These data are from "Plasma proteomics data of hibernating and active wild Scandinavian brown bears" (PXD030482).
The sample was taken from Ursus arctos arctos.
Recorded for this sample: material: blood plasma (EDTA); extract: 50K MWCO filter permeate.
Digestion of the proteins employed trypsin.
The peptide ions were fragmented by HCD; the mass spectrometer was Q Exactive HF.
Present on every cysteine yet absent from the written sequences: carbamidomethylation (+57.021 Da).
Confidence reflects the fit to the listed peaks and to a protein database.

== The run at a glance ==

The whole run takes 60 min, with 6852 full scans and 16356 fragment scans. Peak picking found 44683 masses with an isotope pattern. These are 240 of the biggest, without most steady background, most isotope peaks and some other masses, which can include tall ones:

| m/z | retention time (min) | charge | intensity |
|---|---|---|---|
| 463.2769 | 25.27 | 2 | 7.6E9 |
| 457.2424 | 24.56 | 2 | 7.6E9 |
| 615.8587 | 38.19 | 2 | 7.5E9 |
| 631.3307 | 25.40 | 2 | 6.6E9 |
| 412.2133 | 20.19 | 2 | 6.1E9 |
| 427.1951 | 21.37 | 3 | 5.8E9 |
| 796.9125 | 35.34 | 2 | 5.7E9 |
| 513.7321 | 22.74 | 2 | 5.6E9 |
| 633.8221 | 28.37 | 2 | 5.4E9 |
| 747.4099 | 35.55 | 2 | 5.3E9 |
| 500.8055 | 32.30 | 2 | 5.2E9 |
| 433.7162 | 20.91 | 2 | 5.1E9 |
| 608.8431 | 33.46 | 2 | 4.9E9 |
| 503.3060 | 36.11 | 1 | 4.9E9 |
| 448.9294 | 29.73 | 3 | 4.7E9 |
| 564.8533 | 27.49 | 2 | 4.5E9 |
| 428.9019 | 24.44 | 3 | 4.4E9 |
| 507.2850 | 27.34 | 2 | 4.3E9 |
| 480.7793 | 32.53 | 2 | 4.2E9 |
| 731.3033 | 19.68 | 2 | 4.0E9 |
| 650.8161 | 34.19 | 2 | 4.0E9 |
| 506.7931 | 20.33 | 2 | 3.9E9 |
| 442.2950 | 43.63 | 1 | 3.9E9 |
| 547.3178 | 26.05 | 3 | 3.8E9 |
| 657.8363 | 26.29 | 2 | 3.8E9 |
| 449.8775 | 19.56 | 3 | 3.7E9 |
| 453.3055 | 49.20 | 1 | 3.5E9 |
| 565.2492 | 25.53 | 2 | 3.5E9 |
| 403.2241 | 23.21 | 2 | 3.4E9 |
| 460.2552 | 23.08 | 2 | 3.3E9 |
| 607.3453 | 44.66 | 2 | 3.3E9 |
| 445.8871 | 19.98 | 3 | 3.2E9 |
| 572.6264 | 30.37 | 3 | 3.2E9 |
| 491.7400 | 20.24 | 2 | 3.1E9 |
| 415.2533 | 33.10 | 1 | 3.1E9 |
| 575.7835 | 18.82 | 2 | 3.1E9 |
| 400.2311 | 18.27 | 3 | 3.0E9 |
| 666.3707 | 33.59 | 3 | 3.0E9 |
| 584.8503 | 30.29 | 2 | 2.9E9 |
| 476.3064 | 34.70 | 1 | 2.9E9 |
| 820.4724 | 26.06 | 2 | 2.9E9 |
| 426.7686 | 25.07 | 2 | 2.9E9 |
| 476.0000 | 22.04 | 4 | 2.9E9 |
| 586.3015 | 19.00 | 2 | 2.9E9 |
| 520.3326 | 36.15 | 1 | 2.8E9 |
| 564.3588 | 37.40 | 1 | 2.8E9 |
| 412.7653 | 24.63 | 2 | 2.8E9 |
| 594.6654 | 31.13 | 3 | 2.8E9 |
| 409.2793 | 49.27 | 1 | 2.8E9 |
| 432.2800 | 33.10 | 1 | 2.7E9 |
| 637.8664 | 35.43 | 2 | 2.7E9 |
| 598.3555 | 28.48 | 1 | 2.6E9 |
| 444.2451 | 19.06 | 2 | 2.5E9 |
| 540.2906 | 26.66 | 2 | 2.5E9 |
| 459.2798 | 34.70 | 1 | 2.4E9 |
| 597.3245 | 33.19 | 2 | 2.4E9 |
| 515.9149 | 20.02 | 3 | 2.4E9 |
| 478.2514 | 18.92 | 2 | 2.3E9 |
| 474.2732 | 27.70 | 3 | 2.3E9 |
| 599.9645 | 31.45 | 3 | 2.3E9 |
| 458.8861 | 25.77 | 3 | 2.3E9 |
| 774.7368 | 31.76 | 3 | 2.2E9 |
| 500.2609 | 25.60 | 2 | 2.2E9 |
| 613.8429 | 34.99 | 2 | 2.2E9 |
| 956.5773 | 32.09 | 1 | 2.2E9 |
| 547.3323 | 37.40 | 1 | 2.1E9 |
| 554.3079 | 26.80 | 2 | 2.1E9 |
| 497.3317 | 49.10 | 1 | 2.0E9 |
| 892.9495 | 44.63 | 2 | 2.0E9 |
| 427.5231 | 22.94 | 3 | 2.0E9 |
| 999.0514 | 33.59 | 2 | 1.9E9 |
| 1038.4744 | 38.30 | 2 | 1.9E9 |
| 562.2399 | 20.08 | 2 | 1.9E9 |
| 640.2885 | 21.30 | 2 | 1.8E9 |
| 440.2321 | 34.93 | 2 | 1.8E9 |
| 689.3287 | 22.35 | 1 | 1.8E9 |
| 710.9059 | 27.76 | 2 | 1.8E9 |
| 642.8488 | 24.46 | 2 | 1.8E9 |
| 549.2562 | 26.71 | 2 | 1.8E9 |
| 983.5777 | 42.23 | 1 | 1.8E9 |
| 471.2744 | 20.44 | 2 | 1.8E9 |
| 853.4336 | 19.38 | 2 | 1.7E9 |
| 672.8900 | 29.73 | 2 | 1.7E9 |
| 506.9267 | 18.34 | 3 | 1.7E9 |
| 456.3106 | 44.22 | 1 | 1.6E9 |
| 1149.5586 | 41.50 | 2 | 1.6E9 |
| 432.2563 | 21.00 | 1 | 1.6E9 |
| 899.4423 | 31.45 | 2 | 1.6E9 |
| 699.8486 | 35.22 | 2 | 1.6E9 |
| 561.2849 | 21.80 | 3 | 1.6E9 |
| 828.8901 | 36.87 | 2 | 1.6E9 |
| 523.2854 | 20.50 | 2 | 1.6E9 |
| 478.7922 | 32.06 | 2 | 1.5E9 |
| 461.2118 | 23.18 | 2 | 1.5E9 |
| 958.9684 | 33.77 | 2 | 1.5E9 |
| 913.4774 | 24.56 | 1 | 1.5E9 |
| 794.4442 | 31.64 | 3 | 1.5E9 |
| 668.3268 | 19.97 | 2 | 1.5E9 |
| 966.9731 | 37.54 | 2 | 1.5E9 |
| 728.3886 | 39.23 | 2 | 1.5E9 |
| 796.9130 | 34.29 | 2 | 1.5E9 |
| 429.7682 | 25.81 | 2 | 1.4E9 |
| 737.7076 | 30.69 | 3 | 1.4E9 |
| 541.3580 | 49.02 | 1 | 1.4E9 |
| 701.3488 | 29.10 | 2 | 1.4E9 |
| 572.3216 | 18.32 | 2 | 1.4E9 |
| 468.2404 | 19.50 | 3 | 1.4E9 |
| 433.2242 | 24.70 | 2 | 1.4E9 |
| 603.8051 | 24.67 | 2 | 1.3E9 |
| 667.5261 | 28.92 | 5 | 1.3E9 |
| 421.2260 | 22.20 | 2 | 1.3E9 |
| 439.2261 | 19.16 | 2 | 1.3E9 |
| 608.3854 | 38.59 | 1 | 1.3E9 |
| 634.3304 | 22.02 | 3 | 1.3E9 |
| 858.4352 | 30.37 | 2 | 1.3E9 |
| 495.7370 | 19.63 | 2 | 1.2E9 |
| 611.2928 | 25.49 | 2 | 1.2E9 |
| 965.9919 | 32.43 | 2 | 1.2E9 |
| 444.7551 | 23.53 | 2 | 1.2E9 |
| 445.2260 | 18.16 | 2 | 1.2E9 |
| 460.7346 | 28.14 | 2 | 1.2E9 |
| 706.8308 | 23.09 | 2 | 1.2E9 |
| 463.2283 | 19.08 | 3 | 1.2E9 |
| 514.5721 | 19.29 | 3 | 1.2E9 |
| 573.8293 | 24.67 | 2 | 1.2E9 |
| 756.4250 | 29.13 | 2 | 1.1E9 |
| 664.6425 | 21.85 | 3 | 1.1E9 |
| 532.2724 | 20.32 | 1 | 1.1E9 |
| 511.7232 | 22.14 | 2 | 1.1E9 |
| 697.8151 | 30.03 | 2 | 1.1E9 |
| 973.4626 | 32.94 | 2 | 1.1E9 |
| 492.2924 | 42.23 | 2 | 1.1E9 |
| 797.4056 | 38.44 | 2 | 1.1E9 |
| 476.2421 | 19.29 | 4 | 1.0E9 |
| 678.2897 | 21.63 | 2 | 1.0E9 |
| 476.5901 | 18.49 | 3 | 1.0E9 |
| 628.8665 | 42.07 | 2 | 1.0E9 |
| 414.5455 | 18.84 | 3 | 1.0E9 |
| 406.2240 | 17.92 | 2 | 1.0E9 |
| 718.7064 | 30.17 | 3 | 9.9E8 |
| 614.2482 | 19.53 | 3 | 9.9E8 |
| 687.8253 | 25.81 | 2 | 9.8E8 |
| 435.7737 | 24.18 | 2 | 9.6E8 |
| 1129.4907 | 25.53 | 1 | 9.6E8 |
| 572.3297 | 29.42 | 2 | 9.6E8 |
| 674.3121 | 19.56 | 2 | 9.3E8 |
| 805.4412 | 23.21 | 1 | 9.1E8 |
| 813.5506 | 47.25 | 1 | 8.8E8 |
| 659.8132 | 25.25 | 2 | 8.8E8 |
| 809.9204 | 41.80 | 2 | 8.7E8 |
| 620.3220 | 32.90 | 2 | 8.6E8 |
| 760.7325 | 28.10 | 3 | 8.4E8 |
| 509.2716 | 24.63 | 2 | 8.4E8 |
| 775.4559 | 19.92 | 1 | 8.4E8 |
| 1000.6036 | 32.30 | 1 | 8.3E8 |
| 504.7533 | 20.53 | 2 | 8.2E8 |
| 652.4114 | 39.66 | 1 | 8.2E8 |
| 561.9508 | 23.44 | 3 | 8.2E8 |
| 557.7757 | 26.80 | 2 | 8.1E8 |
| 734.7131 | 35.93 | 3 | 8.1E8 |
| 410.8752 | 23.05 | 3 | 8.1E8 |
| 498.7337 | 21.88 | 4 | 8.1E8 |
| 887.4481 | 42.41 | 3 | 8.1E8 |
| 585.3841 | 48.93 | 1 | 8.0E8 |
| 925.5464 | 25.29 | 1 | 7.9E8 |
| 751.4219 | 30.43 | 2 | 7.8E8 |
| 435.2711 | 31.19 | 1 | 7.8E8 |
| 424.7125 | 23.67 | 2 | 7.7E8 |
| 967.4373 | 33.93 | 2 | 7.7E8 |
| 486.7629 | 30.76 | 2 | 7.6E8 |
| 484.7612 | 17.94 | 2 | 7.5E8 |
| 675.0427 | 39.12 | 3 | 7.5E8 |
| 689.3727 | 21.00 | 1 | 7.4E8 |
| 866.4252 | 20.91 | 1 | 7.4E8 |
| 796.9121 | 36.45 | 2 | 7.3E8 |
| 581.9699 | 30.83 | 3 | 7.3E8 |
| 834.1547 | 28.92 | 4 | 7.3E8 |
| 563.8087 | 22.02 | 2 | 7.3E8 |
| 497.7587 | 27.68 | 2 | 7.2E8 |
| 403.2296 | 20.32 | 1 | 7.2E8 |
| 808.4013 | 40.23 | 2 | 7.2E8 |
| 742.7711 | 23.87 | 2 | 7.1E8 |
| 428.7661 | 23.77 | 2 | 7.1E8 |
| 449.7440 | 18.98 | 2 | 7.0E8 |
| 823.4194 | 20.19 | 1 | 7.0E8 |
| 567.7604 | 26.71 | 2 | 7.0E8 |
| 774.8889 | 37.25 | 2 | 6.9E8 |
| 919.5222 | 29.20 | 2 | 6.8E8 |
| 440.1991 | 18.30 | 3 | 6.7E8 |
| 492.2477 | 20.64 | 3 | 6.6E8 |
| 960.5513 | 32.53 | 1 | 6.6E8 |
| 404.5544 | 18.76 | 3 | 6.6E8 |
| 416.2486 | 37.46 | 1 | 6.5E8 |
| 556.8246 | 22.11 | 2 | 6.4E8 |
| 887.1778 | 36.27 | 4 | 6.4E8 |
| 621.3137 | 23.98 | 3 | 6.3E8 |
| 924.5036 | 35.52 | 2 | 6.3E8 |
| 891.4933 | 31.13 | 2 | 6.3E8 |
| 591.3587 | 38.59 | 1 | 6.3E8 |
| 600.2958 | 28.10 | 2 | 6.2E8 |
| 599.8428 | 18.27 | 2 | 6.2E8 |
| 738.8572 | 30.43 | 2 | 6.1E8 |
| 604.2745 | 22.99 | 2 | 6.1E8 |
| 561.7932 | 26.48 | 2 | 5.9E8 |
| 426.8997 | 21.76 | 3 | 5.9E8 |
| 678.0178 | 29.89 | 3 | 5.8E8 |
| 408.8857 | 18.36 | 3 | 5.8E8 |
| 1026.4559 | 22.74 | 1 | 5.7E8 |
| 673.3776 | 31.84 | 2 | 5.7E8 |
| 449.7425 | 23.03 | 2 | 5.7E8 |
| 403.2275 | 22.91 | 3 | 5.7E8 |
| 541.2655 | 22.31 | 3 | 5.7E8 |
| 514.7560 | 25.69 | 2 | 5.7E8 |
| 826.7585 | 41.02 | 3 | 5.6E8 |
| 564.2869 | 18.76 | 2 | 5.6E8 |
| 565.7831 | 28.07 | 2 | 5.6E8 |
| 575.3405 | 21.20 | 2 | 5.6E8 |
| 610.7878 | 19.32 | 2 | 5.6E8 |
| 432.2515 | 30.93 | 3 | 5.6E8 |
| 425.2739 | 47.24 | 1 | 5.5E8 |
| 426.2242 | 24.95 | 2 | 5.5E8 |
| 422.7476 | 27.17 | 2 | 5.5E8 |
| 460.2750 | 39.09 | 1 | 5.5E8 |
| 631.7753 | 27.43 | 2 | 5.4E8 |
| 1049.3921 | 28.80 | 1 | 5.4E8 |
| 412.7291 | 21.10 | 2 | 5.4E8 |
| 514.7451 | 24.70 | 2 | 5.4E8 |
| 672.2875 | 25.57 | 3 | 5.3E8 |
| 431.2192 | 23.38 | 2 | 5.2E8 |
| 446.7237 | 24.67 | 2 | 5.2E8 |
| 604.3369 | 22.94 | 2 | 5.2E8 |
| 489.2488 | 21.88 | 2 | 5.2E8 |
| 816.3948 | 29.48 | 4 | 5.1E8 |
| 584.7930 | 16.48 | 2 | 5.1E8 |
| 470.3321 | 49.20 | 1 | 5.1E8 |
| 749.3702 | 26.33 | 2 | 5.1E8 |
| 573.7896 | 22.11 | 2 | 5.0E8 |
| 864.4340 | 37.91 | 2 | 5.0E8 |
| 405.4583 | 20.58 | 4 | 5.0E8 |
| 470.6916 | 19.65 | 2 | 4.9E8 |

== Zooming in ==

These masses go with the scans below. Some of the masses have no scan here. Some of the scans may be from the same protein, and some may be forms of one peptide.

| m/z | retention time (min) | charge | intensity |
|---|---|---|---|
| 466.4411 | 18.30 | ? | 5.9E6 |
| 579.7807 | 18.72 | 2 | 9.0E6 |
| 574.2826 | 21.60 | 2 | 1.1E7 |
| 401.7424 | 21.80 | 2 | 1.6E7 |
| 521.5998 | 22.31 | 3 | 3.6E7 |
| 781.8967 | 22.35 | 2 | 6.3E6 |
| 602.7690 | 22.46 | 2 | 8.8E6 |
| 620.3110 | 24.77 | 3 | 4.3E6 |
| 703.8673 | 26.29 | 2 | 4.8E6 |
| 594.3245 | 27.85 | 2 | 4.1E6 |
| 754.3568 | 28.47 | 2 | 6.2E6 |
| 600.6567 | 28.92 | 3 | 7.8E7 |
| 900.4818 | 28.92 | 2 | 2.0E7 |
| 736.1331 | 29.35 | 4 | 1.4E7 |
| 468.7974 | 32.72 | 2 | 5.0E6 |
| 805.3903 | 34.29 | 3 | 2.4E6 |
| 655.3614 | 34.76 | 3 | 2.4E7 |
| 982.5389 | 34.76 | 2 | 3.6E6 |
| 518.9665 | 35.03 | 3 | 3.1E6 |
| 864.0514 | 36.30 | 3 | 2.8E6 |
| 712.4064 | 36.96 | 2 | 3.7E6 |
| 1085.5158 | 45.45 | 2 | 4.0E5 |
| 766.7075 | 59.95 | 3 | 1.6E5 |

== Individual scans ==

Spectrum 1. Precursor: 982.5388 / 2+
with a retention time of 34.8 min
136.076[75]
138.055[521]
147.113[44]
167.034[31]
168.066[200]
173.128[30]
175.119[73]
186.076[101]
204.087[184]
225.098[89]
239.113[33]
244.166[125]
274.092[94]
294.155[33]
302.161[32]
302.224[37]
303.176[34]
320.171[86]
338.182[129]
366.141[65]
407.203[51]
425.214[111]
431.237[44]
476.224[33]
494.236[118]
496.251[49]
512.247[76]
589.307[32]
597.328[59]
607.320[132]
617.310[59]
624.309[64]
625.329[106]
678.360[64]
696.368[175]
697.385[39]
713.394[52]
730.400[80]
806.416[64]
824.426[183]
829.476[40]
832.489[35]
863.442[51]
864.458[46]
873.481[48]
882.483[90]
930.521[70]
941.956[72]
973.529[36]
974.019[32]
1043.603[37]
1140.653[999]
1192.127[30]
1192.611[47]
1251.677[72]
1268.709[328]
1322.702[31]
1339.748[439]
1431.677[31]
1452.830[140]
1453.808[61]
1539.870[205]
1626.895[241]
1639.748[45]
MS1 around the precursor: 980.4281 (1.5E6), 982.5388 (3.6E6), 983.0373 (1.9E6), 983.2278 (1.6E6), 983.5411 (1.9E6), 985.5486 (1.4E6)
First choice: VTHSSLAQPLTVLWQGAR (firm)
Assigned peaks: 173.128 is a(2); 175.119 is y(1); 225.098 is internal HS; 239.113 is internal TH; 303.176 is y(3); 320.171 is b(3)-H2O; 338.182 is b(3); 407.203 is b(4)-H2O; 425.214 is b(4); 431.237 is y(4); 494.236 is b(5)-H2O; 512.247 is b(5); 607.320 is b(6)-H2O; 617.310 is y(5); 625.329 is b(6); 678.360 is b(7)-H2O; 696.368 is b(7); 730.400 is y(6); 806.416 is b(8)-H2O; 824.426 is b(8); 829.476 is y(7); 873.481 is y(16)-H2O^2+; 882.483 is y(16)^2+; 930.521 is y(8); 973.529 is precursor-H2O^2+; 974.019 is precursor-NH3^2+; 1043.603 is y(9); 1140.653 is y(10); 1251.677 is y(11)-NH3; 1268.709 is y(11); 1339.748 is y(12); 1452.830 is y(13); 1539.870 is y(14); 1626.895 is y(15)

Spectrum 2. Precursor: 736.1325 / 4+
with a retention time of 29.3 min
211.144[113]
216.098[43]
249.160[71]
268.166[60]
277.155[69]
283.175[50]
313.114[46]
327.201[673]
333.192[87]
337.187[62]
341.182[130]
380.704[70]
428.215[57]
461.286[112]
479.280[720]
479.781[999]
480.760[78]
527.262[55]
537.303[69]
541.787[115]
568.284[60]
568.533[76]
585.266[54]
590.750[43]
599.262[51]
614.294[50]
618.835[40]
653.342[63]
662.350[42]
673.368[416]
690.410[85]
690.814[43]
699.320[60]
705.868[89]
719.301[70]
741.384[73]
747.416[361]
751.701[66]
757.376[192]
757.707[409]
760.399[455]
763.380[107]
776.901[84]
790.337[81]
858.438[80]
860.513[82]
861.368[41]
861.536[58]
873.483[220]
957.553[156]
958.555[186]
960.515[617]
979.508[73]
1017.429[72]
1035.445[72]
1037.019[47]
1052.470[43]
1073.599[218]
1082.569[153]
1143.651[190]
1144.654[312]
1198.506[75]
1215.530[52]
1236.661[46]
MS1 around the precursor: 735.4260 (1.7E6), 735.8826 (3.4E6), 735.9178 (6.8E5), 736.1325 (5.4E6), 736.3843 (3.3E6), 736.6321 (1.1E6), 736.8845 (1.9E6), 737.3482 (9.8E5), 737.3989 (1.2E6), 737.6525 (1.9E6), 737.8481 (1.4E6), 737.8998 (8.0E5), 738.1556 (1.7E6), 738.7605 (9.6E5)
First choice: TRLQSSSVTLYISEVQLNTM(ox)AGASVNR (tentative)
Assigned peaks: 216.098 is internal GAS; 337.187 is b(6)^2+; 380.704 is b(7)^2+; 480.760 is b(9)^2+; 537.303 is b(10)^2+; 618.835 is b(11)^2+; 673.368 is b(6); 760.399 is b(7); 960.515 is b(9); 1073.599 is b(10); 1082.569 is y(20)-H2O^2+; 1236.661 is b(11)

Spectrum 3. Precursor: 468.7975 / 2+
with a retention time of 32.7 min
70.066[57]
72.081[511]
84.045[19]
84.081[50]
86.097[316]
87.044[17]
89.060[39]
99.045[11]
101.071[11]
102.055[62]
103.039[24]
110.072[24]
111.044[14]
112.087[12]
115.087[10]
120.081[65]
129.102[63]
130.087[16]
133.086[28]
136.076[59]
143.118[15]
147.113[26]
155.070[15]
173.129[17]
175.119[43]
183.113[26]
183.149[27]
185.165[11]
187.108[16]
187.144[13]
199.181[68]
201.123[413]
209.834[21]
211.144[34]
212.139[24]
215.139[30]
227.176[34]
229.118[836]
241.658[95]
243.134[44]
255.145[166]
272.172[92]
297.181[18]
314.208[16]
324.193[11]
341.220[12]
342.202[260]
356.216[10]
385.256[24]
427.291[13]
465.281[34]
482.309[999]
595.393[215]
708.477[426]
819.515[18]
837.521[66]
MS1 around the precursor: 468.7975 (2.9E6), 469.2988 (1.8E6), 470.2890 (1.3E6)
First choice: VELLPLPR (firm)
Assigned peaks: 70.066 is imm(P); 72.081 is imm(V); 84.045 is imm(E-H2O); 86.097 is imm(L/I); 102.055 is imm(E); 112.087 is imm(R-NH3); 175.119 is y(1); 183.149 is internal LP-CO; 199.181 is internal LL-CO; 201.123 is a(2); 211.144 is internal LP; 215.139 is internal EL-CO; 227.176 is internal LL; 229.118 is b(2); 241.658 is y(4)^2+; 243.134 is internal EL; 255.145 is y(2)-NH3; 272.172 is y(2); 314.208 is a(3); 324.193 is b(3)-H2O; 342.202 is b(3); 356.216 is internal ELL; 385.256 is y(3); 465.281 is y(4)-NH3; 482.309 is y(4); 595.393 is y(5); 708.477 is y(6); 819.515 is y(7)-H2O; 837.521 is y(7)

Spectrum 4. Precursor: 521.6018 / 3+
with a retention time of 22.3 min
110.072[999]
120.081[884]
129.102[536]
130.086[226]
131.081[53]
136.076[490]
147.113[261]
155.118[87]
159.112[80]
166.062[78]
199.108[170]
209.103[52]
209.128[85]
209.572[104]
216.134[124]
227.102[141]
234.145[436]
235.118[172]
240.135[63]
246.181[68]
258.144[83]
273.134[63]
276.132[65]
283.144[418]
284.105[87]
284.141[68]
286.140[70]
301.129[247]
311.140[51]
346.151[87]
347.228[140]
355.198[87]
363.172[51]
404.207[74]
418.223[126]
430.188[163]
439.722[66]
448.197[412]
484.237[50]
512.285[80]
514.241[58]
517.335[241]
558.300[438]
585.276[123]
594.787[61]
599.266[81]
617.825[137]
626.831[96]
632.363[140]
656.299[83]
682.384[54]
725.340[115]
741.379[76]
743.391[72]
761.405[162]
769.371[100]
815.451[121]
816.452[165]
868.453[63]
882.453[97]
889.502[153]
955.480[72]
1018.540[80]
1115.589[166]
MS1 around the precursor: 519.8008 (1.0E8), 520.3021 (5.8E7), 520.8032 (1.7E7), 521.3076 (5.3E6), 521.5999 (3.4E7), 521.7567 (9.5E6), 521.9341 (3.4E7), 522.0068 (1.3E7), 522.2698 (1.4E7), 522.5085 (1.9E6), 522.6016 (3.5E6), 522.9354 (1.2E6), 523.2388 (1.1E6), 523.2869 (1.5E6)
First choice: FYHPEKEDGLLSK (firm)
Assigned peaks: 110.072 is imm(H); 120.081 is imm(F); 129.102 is y(1)-H2O; 130.086 is y(1)-NH3; 136.076 is imm(Y); 147.113 is y(1); 199.108 is internal PE-CO; 216.134 is y(2)-H2O; 227.102 is internal PE; 234.145 is y(2); 235.118 is internal HP; 240.135 is internal EK-H2O; 258.144 is internal EK; 273.134 is internal YH-CO; 283.144 is a(2); 286.140 is internal DGL; 301.129 is internal YH; 311.140 is b(2); 347.228 is y(3); 355.198 is internal PEK; 418.223 is y(11)^3+; 430.188 is b(3)-H2O; 448.197 is b(3); 484.237 is internal PEKE; 517.335 is y(5); 558.300 is y(10)^2+; 599.266 is internal PEKED; 617.825 is y(11)-H2O^2+; 626.831 is y(11)^2+; 632.363 is y(6); 743.391 is y(7)-H2O; 761.405 is y(7); 889.502 is y(8); 1018.540 is y(9); 1115.589 is y(10)
Likely co-fragmented peptide: HAFTGAASVESASGEAVHVEK [z=4] - 209.103 is b(2); 512.285 is y(4); 514.241 is b(5); 585.276 is b(6); 682.384 is y(6); 868.453 is y(8); 955.480 is y(9)

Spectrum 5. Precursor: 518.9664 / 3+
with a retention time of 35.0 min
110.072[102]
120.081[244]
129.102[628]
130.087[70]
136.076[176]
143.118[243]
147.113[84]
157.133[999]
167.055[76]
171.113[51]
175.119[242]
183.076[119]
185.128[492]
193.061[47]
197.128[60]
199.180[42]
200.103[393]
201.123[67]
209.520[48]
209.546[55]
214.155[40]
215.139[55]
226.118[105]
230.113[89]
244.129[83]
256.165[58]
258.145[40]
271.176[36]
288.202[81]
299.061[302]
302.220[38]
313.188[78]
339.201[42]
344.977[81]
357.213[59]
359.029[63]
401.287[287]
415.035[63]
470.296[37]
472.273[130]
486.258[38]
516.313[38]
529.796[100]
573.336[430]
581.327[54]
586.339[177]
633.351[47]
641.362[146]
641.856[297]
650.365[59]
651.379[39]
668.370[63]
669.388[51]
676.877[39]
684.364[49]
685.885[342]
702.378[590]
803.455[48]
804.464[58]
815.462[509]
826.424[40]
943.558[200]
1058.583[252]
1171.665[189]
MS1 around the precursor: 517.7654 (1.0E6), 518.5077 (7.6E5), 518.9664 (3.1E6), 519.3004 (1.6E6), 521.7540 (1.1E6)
First choice: ALAQLDKLEGDLLR (firm)
Assigned peaks: 157.133 is a(2); 175.119 is y(1); 185.128 is b(2); 200.103 is internal AQ; 244.129 is internal DK; 256.165 is b(3); 271.176 is y(2)-NH3; 288.202 is y(2); 313.188 is internal LAQ; 357.213 is internal LDK; 401.287 is y(3); 470.296 is internal LDKL; 486.258 is internal DKLE; 516.313 is y(4); 529.796 is y(9)^2+; 573.336 is y(5); 586.339 is y(10)^2+; 641.362 is y(11)-H2O^2+; 641.856 is y(11)-NH3^2+; 650.365 is y(11)^2+; 676.877 is y(12)-H2O^2+; 684.364 is y(6)-H2O; 685.885 is y(12)^2+; 702.378 is y(6); 815.462 is y(7); 943.558 is y(8); 1058.583 is y(9); 1171.665 is y(10)

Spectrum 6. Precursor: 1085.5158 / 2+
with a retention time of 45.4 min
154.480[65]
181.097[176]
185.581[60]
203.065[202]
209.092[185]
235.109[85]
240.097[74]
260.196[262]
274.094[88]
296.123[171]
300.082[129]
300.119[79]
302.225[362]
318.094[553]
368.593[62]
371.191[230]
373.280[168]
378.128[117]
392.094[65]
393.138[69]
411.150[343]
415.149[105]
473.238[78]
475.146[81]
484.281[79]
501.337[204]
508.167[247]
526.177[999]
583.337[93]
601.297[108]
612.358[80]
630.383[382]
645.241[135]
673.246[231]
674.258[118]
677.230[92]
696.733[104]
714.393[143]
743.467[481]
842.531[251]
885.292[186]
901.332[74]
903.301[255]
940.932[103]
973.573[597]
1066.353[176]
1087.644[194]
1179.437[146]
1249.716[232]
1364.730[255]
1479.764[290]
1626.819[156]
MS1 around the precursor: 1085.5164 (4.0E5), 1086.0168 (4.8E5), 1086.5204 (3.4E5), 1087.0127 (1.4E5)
First choice: EPSDDFDDYIMVIEQIIK (firm)
Assigned peaks: 203.065 is internal SD; 209.092 is b(2)-H2O; 260.196 is y(2); 296.123 is b(3)-H2O; 300.082 is internal SDD-H2O; 300.119 is internal PSD; 318.094 is internal SDD; 371.191 is internal IEQ; 373.280 is y(3); 378.128 is internal DDF; 411.150 is b(4)-H2O; 473.238 is internal MVIE; 501.337 is y(4); 526.177 is b(5)-H2O; 630.383 is y(5); 673.246 is b(6)-H2O; 743.467 is y(6); 842.531 is y(7); 903.301 is b(8)-H2O; 973.573 is y(8); 1066.353 is b(9)-H2O; 1179.437 is b(10)-H2O; 1249.716 is y(10); 1364.730 is y(11); 1479.764 is y(12); 1626.819 is y(13)

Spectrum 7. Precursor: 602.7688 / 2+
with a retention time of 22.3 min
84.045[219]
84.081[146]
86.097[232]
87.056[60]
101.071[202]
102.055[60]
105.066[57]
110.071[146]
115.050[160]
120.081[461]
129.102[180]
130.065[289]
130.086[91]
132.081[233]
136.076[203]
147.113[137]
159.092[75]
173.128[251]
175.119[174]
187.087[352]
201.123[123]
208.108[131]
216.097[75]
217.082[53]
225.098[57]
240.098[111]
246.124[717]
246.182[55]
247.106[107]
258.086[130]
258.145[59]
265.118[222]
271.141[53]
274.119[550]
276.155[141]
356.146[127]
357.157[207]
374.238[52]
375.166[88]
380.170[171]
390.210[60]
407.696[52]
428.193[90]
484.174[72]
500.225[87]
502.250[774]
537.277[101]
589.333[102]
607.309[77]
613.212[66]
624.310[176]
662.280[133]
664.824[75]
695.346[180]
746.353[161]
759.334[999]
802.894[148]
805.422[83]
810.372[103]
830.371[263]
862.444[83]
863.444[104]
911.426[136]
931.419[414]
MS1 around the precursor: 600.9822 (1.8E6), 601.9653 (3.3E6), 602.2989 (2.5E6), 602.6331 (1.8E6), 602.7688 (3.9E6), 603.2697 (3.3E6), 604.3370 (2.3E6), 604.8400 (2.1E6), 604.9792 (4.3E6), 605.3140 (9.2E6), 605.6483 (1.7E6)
First choice: SWTAPCPEEK (firm)
Assigned peaks: 84.045 is imm(E-H2O); 84.081 is imm(K-NH3); 102.055 is imm(E); 129.102 is y(1)-H2O; 130.086 is y(1)-NH3; 147.113 is y(1); 159.092 is imm(W); 246.124 is a(2); 258.145 is y(2)-H2O; 274.119 is b(2); 276.155 is y(2); 356.146 is internal PEE; 357.157 is b(3)-H2O; 375.166 is b(3); 380.170 is y(6)^2+; 428.193 is b(4)-H2O; 502.250 is y(4); 662.280 is y(5); 759.334 is y(6); 830.371 is y(7); 931.419 is y(8)
Likely co-fragmented peptide: EYTDASFTNR [z=2] - 175.119 is y(1); 390.210 is y(3); 537.277 is y(4); 624.310 is y(5); 695.346 is y(6); 810.372 is y(7); 911.426 is y(8)

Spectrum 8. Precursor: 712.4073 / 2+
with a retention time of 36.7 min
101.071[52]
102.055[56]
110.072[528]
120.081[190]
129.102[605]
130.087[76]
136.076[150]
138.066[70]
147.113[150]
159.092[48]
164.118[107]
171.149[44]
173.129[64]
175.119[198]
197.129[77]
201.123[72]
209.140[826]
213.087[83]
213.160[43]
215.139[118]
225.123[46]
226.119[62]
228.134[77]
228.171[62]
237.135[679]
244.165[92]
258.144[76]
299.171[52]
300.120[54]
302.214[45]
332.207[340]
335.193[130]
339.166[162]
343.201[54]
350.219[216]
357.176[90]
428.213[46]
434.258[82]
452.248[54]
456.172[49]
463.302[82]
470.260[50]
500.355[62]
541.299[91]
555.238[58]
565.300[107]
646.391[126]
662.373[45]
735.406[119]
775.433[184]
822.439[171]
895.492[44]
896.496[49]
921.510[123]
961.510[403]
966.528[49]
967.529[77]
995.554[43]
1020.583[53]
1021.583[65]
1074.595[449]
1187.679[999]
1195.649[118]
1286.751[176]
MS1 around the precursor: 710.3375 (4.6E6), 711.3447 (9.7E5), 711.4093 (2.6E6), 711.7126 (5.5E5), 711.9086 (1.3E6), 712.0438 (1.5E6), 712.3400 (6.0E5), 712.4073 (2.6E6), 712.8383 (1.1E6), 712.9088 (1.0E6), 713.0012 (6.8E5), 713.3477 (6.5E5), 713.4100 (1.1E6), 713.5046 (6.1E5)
First choice: HVILWESASLLR (firm)
Assigned peaks: 102.055 is imm(E); 110.072 is imm(H); 159.092 is imm(W); 173.129 is internal SL-CO; 175.119 is y(1); 201.123 is internal SL; 209.140 is a(2); 213.160 is internal VI; 237.135 is b(2); 332.207 is b(3)-H2O; 350.219 is b(3); 463.302 is b(4); 646.391 is y(6); 775.433 is y(7); 961.510 is y(8); 1074.595 is y(9); 1187.679 is y(10); 1286.751 is y(11)

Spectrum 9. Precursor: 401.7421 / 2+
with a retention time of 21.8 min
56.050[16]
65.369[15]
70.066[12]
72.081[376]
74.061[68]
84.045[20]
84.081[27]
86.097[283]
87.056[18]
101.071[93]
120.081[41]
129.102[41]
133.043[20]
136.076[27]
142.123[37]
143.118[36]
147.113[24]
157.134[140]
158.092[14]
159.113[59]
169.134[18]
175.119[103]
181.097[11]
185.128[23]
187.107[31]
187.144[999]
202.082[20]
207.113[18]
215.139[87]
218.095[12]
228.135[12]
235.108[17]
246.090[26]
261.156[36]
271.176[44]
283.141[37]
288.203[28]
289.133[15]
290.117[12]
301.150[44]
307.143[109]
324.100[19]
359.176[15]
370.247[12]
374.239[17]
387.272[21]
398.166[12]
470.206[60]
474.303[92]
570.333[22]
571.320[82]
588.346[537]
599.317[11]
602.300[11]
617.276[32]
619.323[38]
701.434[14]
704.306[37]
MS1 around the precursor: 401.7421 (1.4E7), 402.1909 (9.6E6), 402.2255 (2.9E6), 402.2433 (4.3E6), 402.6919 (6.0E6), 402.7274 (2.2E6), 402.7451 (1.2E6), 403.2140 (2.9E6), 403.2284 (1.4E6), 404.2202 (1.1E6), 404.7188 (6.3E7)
First choice: TINSVLR (firm)
Assigned peaks: 72.081 is imm(V); 74.061 is a(1); 86.097 is imm(L/I); 87.056 is imm(N); 158.092 is y(1)-NH3; 159.113 is internal SV-CO; 175.119 is y(1); 187.107 is internal SV; 187.144 is a(2); 202.082 is internal NS; 215.139 is b(2); 228.135 is internal IN; 271.176 is y(2)-NH3; 283.141 is internal NSV-H2O; 288.203 is y(2); 301.150 is internal NSV; 370.247 is y(3)-NH3; 387.272 is y(3); 474.303 is y(4); 570.333 is y(5)-H2O; 571.320 is y(5)-NH3; 588.346 is y(5); 701.434 is y(6)

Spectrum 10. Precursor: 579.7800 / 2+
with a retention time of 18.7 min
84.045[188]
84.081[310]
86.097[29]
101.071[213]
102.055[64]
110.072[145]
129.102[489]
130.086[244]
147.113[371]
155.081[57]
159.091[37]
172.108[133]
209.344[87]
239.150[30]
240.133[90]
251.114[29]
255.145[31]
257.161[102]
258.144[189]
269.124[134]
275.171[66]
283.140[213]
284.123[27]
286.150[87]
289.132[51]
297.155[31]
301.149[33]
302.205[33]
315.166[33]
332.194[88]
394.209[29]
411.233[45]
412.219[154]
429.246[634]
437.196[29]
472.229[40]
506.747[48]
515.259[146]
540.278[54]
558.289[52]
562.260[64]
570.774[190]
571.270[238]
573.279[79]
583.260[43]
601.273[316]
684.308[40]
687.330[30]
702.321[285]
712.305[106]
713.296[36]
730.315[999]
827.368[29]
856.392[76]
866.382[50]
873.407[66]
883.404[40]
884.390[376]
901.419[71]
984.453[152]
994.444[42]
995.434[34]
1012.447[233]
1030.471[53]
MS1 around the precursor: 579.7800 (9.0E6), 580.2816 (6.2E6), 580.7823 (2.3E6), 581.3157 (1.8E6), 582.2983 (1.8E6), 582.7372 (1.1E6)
First choice: ERWEEPGQK (firm)
Assigned peaks: 84.045 is imm(E-H2O); 84.081 is imm(K-NH3); 101.071 is imm(Q); 102.055 is a(1); 129.102 is y(1)-H2O; 130.086 is y(1)-NH3; 147.113 is y(1); 155.081 is internal PG; 159.091 is imm(W); 257.161 is y(2)-H2O; 258.144 is y(2)-NH3; 269.124 is b(2)-NH3; 275.171 is y(2); 283.140 is internal PGQ; 284.123 is internal EPG; 286.150 is b(2); 315.166 is y(3)-NH3; 332.194 is y(3); 411.233 is y(4)-H2O; 412.219 is y(4)-NH3; 429.246 is y(4); 472.229 is b(3); 506.747 is y(8)-NH3^2+; 515.259 is y(8)^2+; 540.278 is y(5)-H2O; 558.289 is y(5); 570.774 is precursor-H2O^2+; 571.270 is precursor-NH3^2+; 573.279 is a(4); 583.260 is b(4)-H2O; 601.273 is b(4); 687.330 is y(6); 702.321 is a(5); 712.305 is b(5)-H2O; 713.296 is b(5)-NH3; 730.315 is b(5); 827.368 is b(6); 856.392 is a(7); 866.382 is b(7)-H2O; 873.407 is y(7); 884.390 is b(7); 984.453 is a(8); 994.444 is b(8)-H2O; 1012.447 is b(8)

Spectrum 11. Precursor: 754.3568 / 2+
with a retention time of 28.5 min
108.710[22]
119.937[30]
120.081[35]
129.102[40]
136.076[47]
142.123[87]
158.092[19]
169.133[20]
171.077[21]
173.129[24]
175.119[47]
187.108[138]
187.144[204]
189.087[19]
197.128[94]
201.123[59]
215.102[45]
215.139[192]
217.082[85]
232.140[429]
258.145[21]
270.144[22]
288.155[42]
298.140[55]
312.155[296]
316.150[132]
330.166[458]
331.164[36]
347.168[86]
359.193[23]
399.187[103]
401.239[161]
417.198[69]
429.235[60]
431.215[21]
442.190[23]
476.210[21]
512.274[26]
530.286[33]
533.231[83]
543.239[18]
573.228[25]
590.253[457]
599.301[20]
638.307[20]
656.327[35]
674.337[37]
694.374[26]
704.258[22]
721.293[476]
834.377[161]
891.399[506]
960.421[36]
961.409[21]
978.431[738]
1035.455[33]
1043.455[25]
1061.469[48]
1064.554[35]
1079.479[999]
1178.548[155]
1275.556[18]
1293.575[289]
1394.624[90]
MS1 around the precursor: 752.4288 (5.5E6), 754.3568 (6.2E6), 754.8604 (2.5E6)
First choice: ITDVTSGLMGGEDGR (firm)
Assigned peaks: 158.092 is y(1)-NH3; 171.077 is internal TS-H2O; 173.129 is internal VT-CO; 175.119 is y(1); 187.108 is internal DV-CO; 187.144 is a(2); 189.087 is internal TS; 197.128 is b(2)-H2O; 201.123 is internal VT; 215.102 is internal DV; 215.139 is b(2); 217.082 is internal TD; 232.140 is y(2); 258.145 is internal SGL; 270.144 is internal VTS-H2O; 288.155 is internal VTS; 298.140 is internal TDV-H2O; 312.155 is b(3)-H2O; 316.150 is internal TDV; 330.166 is b(3); 347.168 is y(3); 359.193 is internal TSGL; 401.239 is a(4); 417.198 is internal TDVT; 429.235 is b(4); 476.210 is y(4); 512.274 is b(5)-H2O; 530.286 is b(5); 533.231 is y(5); 573.228 is y(6)-NH3; 590.253 is y(6); 599.301 is b(6)-H2O; 656.327 is b(7)-H2O; 674.337 is b(7); 721.293 is y(7); 834.377 is y(8); 891.399 is y(9); 960.421 is y(10)-H2O; 961.409 is y(10)-NH3; 978.431 is y(10); 1061.469 is y(11)-H2O; 1079.479 is y(11); 1178.548 is y(12); 1275.556 is y(13)-H2O; 1293.575 is y(13); 1394.624 is y(14)

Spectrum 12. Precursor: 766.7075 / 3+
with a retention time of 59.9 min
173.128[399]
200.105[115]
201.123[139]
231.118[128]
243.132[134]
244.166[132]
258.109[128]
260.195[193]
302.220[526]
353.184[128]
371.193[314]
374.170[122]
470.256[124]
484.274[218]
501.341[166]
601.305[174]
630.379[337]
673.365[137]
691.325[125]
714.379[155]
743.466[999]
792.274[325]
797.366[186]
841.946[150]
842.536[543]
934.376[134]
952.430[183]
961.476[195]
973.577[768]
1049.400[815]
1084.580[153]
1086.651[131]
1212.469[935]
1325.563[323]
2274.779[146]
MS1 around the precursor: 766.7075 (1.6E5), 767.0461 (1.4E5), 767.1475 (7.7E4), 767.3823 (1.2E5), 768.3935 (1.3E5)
Relative to scan 6, this peptide measures about 128.08 Da heavier. Shared peaks include that scan's y(2), y(4), y(5), y(6), y(7) and y(8).
First choice: KEPSDDFDDYIMVIEQIIK (good)
Assigned peaks: 231.118 is internal MV; 243.132 is internal IE; 258.109 is internal EQ; 260.195 is y(2); 353.184 is internal IEQ-H2O; 371.193 is internal IEQ; 484.274 is internal IEQI; 501.341 is y(4); 630.379 is y(5); 743.466 is y(6); 842.536 is y(7); 934.376 is b(8); 973.577 is y(8); 1049.400 is b(9); 1086.651 is y(9); 1212.469 is b(10); 1325.563 is b(11)

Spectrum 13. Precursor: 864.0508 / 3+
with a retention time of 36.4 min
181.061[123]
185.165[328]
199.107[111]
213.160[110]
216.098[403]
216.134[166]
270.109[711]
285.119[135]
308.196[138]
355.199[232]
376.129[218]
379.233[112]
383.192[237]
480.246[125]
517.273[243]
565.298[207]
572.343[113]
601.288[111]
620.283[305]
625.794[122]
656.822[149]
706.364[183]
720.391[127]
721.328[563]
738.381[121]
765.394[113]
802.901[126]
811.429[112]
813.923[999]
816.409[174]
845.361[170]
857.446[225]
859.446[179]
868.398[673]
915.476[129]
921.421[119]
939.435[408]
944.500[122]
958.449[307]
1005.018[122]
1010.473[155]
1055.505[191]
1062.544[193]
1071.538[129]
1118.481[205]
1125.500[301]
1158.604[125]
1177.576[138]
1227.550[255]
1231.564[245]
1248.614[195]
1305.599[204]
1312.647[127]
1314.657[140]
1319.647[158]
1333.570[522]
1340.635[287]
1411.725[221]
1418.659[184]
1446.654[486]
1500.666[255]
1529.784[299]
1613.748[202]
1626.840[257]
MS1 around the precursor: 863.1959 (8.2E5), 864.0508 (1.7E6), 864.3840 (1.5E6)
First choice: unidentified

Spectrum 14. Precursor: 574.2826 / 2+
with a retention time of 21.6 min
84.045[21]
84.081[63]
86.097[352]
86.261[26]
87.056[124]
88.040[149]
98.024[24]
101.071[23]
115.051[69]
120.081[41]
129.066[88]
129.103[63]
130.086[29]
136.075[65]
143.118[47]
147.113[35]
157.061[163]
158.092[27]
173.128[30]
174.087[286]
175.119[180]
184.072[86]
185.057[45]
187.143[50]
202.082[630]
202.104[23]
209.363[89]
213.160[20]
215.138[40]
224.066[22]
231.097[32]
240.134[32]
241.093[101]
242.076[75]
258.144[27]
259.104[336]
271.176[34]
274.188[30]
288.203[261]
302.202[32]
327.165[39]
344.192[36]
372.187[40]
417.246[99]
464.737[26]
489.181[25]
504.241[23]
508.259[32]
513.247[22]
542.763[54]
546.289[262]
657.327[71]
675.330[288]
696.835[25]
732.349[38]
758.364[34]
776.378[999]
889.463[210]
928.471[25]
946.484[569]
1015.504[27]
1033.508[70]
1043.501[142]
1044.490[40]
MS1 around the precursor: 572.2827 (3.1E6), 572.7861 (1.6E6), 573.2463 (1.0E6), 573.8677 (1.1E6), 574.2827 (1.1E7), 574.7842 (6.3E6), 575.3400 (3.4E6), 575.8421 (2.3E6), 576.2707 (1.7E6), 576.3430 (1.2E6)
First choice: NSGLTEEEIR (firm)
Assigned peaks: 84.045 is imm(E-H2O); 86.097 is imm(L/I); 87.056 is a(1); 158.092 is y(1)-NH3; 174.087 is a(2); 175.119 is y(1); 184.072 is b(2)-H2O; 185.057 is b(2)-NH3; 187.143 is internal LT-CO; 202.082 is b(2); 215.138 is internal LT; 231.097 is internal TE; 240.134 is internal SGL-H2O; 241.093 is b(3)-H2O; 242.076 is b(3)-NH3; 258.144 is internal SGL; 259.104 is b(3); 271.176 is y(2)-NH3; 288.203 is y(2); 344.192 is a(4); 372.187 is b(4); 417.246 is y(3); 464.737 is y(8)-H2O^2+; 489.181 is internal TEEE; 508.259 is y(9)-H2O^2+; 546.289 is y(4); 675.330 is y(5); 758.364 is y(6)-H2O; 776.378 is y(6); 889.463 is y(7); 928.471 is y(8)-H2O; 946.484 is y(8); 1015.504 is y(9)-H2O; 1033.508 is y(9)

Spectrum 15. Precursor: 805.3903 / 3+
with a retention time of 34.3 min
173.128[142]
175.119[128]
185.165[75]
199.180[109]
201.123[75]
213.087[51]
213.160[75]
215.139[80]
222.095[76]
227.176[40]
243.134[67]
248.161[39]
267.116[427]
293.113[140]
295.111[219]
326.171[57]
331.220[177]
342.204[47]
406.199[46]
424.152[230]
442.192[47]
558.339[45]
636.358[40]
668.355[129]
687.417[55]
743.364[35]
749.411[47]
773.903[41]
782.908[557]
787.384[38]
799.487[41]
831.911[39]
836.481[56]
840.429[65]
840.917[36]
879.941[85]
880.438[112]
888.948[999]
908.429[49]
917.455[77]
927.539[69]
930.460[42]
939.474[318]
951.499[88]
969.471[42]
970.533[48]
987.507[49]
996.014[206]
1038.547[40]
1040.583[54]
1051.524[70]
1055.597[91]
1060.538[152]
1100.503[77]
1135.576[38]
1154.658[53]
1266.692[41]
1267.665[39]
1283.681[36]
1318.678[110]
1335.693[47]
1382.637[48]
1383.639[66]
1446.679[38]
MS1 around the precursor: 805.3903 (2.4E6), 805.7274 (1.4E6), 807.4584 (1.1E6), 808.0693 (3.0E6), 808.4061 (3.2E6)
First choice: MYELTPDTQPSLLSTFSGDRR (firm)
Assigned peaks: 173.128 is internal SL-CO; 175.119 is y(1); 199.180 is internal LL-CO; 201.123 is internal SL; 213.087 is internal PD; 215.139 is internal LT; 227.176 is internal LL; 243.134 is y(4)-H2O^2+; 267.116 is a(2); 293.113 is internal YE; 295.111 is b(2); 331.220 is y(2); 406.199 is internal YEL; 424.152 is b(3); 442.192 is internal PDTQ; 668.355 is y(12)^2+; 773.903 is y(14)-H2O^2+; 782.908 is y(14)^2+; 831.911 is y(15)-NH3^2+; 840.429 is y(15)^2+; 879.941 is y(16)-H2O^2+; 880.438 is y(16)-NH3^2+; 888.948 is y(16)^2+; 908.429 is y(8)-NH3; 930.460 is y(17)-H2O^2+; 939.474 is y(17)^2+; 987.507 is y(18)-NH3^2+; 996.014 is y(18)^2+; 1038.547 is y(9); 1051.524 is y(19)-H2O^2+; 1060.538 is y(19)^2+; 1318.678 is y(12)-NH3; 1335.693 is y(12)

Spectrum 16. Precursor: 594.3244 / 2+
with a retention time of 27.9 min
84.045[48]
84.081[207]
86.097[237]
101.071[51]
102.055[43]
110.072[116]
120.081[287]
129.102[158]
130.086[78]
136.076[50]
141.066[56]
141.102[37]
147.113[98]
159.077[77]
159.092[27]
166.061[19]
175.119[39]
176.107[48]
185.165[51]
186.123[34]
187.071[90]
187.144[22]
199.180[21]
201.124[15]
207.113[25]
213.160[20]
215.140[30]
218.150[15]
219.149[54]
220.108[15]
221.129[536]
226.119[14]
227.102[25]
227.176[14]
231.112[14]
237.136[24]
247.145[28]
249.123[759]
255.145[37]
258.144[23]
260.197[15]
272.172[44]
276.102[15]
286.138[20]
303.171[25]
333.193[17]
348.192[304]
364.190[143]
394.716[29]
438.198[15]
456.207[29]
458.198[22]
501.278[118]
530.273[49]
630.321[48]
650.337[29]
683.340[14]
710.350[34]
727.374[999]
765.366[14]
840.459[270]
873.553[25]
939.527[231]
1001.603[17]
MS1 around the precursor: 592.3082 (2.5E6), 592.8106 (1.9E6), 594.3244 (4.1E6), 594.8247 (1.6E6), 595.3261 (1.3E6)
First choice: TFVLPETQPR (firm)
Assigned peaks: 84.045 is imm(E-H2O); 86.097 is imm(L/I); 101.071 is imm(Q); 102.055 is imm(E); 120.081 is imm(F); 175.119 is y(1); 185.165 is internal VL-CO; 213.160 is internal VL; 219.149 is internal FV-CO; 221.129 is a(2); 226.119 is internal QP; 227.102 is internal PE; 231.112 is b(2)-H2O; 247.145 is internal FV; 249.123 is b(2); 255.145 is y(2)-NH3; 272.172 is y(2); 348.192 is b(3); 364.190 is y(6)^2+; 456.207 is internal PETQ; 501.278 is y(4); 630.321 is y(5); 710.350 is y(6)-NH3; 727.374 is y(6); 840.459 is y(7); 939.527 is y(8)

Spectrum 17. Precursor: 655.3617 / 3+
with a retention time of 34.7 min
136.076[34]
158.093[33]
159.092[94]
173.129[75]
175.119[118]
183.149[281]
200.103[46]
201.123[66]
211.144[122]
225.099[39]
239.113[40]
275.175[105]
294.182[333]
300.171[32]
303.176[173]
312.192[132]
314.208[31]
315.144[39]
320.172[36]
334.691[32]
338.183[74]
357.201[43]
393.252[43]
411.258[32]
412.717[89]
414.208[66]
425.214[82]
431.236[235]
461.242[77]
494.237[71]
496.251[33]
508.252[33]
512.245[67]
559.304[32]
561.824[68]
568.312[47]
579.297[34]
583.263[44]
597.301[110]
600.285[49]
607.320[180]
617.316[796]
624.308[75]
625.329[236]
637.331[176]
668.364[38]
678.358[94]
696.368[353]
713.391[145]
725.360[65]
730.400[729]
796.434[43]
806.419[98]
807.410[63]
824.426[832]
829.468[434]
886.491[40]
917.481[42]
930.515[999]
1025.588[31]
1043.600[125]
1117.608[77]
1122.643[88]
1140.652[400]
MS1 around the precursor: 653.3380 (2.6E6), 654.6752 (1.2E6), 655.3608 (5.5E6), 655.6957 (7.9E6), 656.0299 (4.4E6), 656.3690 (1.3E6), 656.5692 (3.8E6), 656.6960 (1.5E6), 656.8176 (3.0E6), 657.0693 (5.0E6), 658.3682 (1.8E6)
Same neutral mass as scan 1, in a different charge state and at about the same time. Recurring here: scan 1's y(3), y(4), y(5), y(6), y(7), y(8), y(9) and y(10).
First choice: VTHSSLAQPLTVLWQGAR (firm)
Assigned peaks: 158.093 is y(1)-NH3; 159.092 is imm(W); 173.129 is a(2); 175.119 is y(1); 183.149 is internal PL-CO; 200.103 is internal AQ; 201.123 is b(2); 211.144 is internal PL; 225.099 is internal HS; 239.113 is internal TH; 294.182 is internal PLT-H2O; 300.171 is internal LW; 303.176 is y(3); 312.192 is internal PLT; 314.208 is internal LTV; 315.144 is internal WQ; 320.172 is b(3)-H2O; 338.183 is b(3); 411.258 is internal PLTV; 412.717 is b(8)^2+; 414.208 is y(4)-NH3; 425.214 is b(4); 431.236 is y(4); 461.242 is b(9)^2+; 494.237 is b(5)-H2O; 512.245 is b(5); 559.304 is b(11)-H2O^2+; 561.824 is y(10)-H2O^2+; 568.312 is b(11)^2+; 600.285 is y(5)-NH3; 607.320 is b(6)-H2O; 617.316 is y(5); 625.329 is b(6); 678.358 is b(7)-H2O; 696.368 is b(7); 730.400 is y(6); 796.434 is a(8); 806.419 is b(8)-H2O; 824.426 is b(8); 829.468 is y(7); 930.515 is y(8); 1025.588 is y(9)-H2O; 1043.600 is y(9); 1117.608 is b(11)-H2O; 1122.643 is y(10)-H2O; 1140.652 is y(10)

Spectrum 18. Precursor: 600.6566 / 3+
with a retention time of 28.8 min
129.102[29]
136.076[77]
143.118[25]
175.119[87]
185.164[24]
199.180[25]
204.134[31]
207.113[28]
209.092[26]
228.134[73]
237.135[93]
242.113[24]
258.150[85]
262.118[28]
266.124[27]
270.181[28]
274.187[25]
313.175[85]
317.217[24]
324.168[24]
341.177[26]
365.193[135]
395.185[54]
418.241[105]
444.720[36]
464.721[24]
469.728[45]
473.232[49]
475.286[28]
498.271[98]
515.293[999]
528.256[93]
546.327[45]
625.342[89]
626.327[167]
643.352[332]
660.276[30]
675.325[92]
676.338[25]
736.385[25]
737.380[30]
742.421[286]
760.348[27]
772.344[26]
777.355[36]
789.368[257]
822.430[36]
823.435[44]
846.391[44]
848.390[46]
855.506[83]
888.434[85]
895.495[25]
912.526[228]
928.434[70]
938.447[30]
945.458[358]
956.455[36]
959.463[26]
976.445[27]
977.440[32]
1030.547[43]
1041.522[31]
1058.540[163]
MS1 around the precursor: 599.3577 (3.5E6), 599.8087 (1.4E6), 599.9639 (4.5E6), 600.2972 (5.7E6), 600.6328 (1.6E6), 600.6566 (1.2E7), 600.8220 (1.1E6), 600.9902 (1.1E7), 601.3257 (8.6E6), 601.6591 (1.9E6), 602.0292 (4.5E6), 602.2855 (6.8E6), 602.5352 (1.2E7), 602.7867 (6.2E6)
First choice: VHQYFNVGLVQPGSVR (firm)
Assigned peaks: 136.076 is imm(Y); 175.119 is y(1); 228.134 is internal VQ; 237.135 is b(2); 242.113 is internal PGS; 258.150 is y(5)^2+; 262.118 is internal FN; 266.124 is internal HQ; 270.181 is internal VGL; 274.187 is y(2); 313.175 is y(6)-H2O^2+; 365.193 is b(3); 395.185 is b(6)^2+; 418.241 is y(4); 444.720 is b(7)^2+; 464.721 is b(8)-NH3^2+; 473.232 is b(8)^2+; 498.271 is y(5)-NH3; 515.293 is y(5); 528.256 is b(4); 625.342 is y(6)-H2O; 626.327 is y(6)-NH3; 643.352 is y(6); 675.325 is b(5); 742.421 is y(7); 772.344 is b(6)-NH3; 789.368 is b(6); 855.506 is y(8); 888.434 is b(7); 895.495 is y(9)-NH3; 912.526 is y(9); 928.434 is b(8)-NH3; 945.458 is b(8); 1030.547 is a(9); 1041.522 is b(9)-NH3; 1058.540 is b(9)
Likely co-fragmented peptide: EGGRDYVAQFEASALGK [z=3] - 204.134 is y(2); 317.217 is y(3); 475.286 is y(5); 546.327 is y(6); 777.355 is b(7); 822.430 is y(8); 848.390 is b(8); 976.445 is b(9)

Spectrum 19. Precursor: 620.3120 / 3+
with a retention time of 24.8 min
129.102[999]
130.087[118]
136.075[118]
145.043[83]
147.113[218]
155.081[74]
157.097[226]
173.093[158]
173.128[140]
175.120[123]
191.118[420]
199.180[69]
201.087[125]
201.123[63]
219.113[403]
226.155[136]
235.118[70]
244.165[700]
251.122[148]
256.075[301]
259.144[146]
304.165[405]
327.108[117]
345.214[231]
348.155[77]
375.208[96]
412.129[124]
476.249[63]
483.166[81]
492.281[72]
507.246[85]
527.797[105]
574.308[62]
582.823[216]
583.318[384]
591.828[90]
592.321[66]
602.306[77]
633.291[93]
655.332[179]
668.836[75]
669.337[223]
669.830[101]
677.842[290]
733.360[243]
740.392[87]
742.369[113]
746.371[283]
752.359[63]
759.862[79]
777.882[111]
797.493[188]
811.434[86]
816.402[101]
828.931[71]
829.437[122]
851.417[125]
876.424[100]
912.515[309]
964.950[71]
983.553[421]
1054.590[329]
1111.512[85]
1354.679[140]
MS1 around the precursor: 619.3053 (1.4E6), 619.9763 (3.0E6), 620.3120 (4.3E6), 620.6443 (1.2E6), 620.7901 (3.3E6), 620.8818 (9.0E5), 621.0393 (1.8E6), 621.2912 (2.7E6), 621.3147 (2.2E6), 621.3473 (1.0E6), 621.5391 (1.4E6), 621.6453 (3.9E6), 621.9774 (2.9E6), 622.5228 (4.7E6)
First choice: DQTIRFDHVITNENR picked at isotope +1 (fair)
Assigned peaks: 175.120 is y(1); 507.246 is b(8)^2+; 633.291 is y(5); 655.332 is b(11)-NH3^2+; 876.424 is b(7)

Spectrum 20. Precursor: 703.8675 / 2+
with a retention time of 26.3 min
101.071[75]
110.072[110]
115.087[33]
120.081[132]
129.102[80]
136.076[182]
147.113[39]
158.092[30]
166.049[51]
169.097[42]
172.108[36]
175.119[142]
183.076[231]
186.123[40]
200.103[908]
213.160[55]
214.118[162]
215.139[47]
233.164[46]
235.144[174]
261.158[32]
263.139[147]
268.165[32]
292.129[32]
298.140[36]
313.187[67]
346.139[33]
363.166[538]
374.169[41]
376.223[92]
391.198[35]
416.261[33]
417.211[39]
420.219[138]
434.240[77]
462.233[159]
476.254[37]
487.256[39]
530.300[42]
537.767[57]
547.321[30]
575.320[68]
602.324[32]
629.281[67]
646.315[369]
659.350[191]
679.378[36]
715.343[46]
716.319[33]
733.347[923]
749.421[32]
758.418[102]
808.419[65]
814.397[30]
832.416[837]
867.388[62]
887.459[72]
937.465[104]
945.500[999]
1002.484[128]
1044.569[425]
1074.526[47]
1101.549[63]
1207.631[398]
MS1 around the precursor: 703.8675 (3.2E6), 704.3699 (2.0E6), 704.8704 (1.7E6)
First choice: AQYVLVSPEASSR (firm)
Assigned peaks: 101.071 is imm(Q); 136.076 is imm(Y); 158.092 is y(1)-NH3; 172.108 is a(2); 175.119 is y(1); 183.076 is b(2)-NH3; 200.103 is b(2); 213.160 is internal VL; 235.144 is internal YV-CO; 263.139 is internal YV; 292.129 is internal QY; 298.140 is internal PEA; 346.139 is b(3)-NH3; 363.166 is b(3); 376.223 is internal YVL; 391.198 is internal QYV; 420.219 is y(4); 434.240 is a(4); 462.233 is b(4); 547.321 is a(5); 575.320 is b(5); 646.315 is y(6); 659.350 is y(12)-H2O^2+; 715.343 is y(7)-H2O; 716.319 is y(7)-NH3; 733.347 is y(7); 814.397 is y(8)-H2O; 832.416 is y(8); 945.500 is y(9); 1044.569 is y(10); 1207.631 is y(11)

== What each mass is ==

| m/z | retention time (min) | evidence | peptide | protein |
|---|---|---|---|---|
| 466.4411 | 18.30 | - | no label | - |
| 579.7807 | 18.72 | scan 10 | ERWEEPGQK | Complement C3 (A0A8M1FPW0) |
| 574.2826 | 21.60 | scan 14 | NSGLTEEEIR | Complement component C6 (A0A452RW31) |
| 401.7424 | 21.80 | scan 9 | TINSVLR | Uncharacterized protein LOC103666572 (A0A384CEH5) |
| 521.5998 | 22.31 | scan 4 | FYHPEKEDGLLSK | Complement C3 (A0A8M1FPW0) |
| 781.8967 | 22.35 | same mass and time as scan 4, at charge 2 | FYHPEKEDGLLSK | Complement C3 (A0A8M1FPW0) |
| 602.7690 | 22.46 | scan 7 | SWTAPCPEEK | GPLD1 |
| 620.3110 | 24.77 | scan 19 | DQTIRFDHVITNENR picked at isotope +1 (uncertain) | Uncharacterized protein LOC103666572 (A0A384CEH5), if the peptide is right |
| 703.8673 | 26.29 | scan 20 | AQYVLVSPEASSR | GPLD1 |
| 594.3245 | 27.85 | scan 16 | TFVLPETQPR | ICAM1 |
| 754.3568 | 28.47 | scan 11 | ITDVTSGLMGGEDGR | GPLD1 |
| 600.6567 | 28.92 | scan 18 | VHQYFNVGLVQPGSVR | Complement C3 (A0A8M1FPW0) |
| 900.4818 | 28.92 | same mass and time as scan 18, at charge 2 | VHQYFNVGLVQPGSVR | Complement C3 (A0A8M1FPW0) |
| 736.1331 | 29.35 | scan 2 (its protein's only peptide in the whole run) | TRLQSSSVTLYISEVQLNTM(ox)AGASVNR (only a guess) | Solute carrier family 25 member 36 (A0A452RD02), if the peptide is right (rests on one peptide) |
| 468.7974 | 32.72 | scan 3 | VELLPLPR | ICAM1 |
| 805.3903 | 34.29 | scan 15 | MYELTPDTQPSLLSTFSGDRR | GPLD1 |
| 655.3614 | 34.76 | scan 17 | VTHSSLAQPLTVLWQGAR | AZGP1 |
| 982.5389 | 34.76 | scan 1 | VTHSSLAQPLTVLWQGAR | AZGP1 |
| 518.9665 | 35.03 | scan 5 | ALAQLDKLEGDLLR | Complement C3 (A0A8M1FPW0) |
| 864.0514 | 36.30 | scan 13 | no label | - |
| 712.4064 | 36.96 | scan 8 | HVILWESASLLR | Complement C3 (A0A8M1FPW0) |
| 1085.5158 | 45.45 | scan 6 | EPSDDFDDYIMVIEQIIK | Complement C3 (A0A8M1FPW0) |
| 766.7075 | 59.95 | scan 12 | KEPSDDFDDYIMVIEQIIK | Complement C3 (A0A8M1FPW0) |

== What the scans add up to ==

- Scans 3 and 16: 2 peptides of Intercellular adhesion molecule 1 (ICAM1, A0A384DHA0, Ursus maritimus). These scans cover residues 114-121 and 209-218 of its 531 residues.
- Scans 4, 5, 6, 8, 10, 12 and 18: 7 peptides of Complement C3 (C3, A0A8M1FPW0, Ursus maritimus). These scans cover residues 1196-1209, 1219-1227, 1310-1321, 1464-1479, 1493-1505 and 1552-1570 of its 1663 residues.
- Scans 7, 11, 15 and 20: 4 peptides of Phosphatidylinositol-glycan-specific phospholipase D (GPLD1, A0A8M1H189, Ursus maritimus). These scans cover residues 694-714, 743-757 and 777-799 of its 840 residues.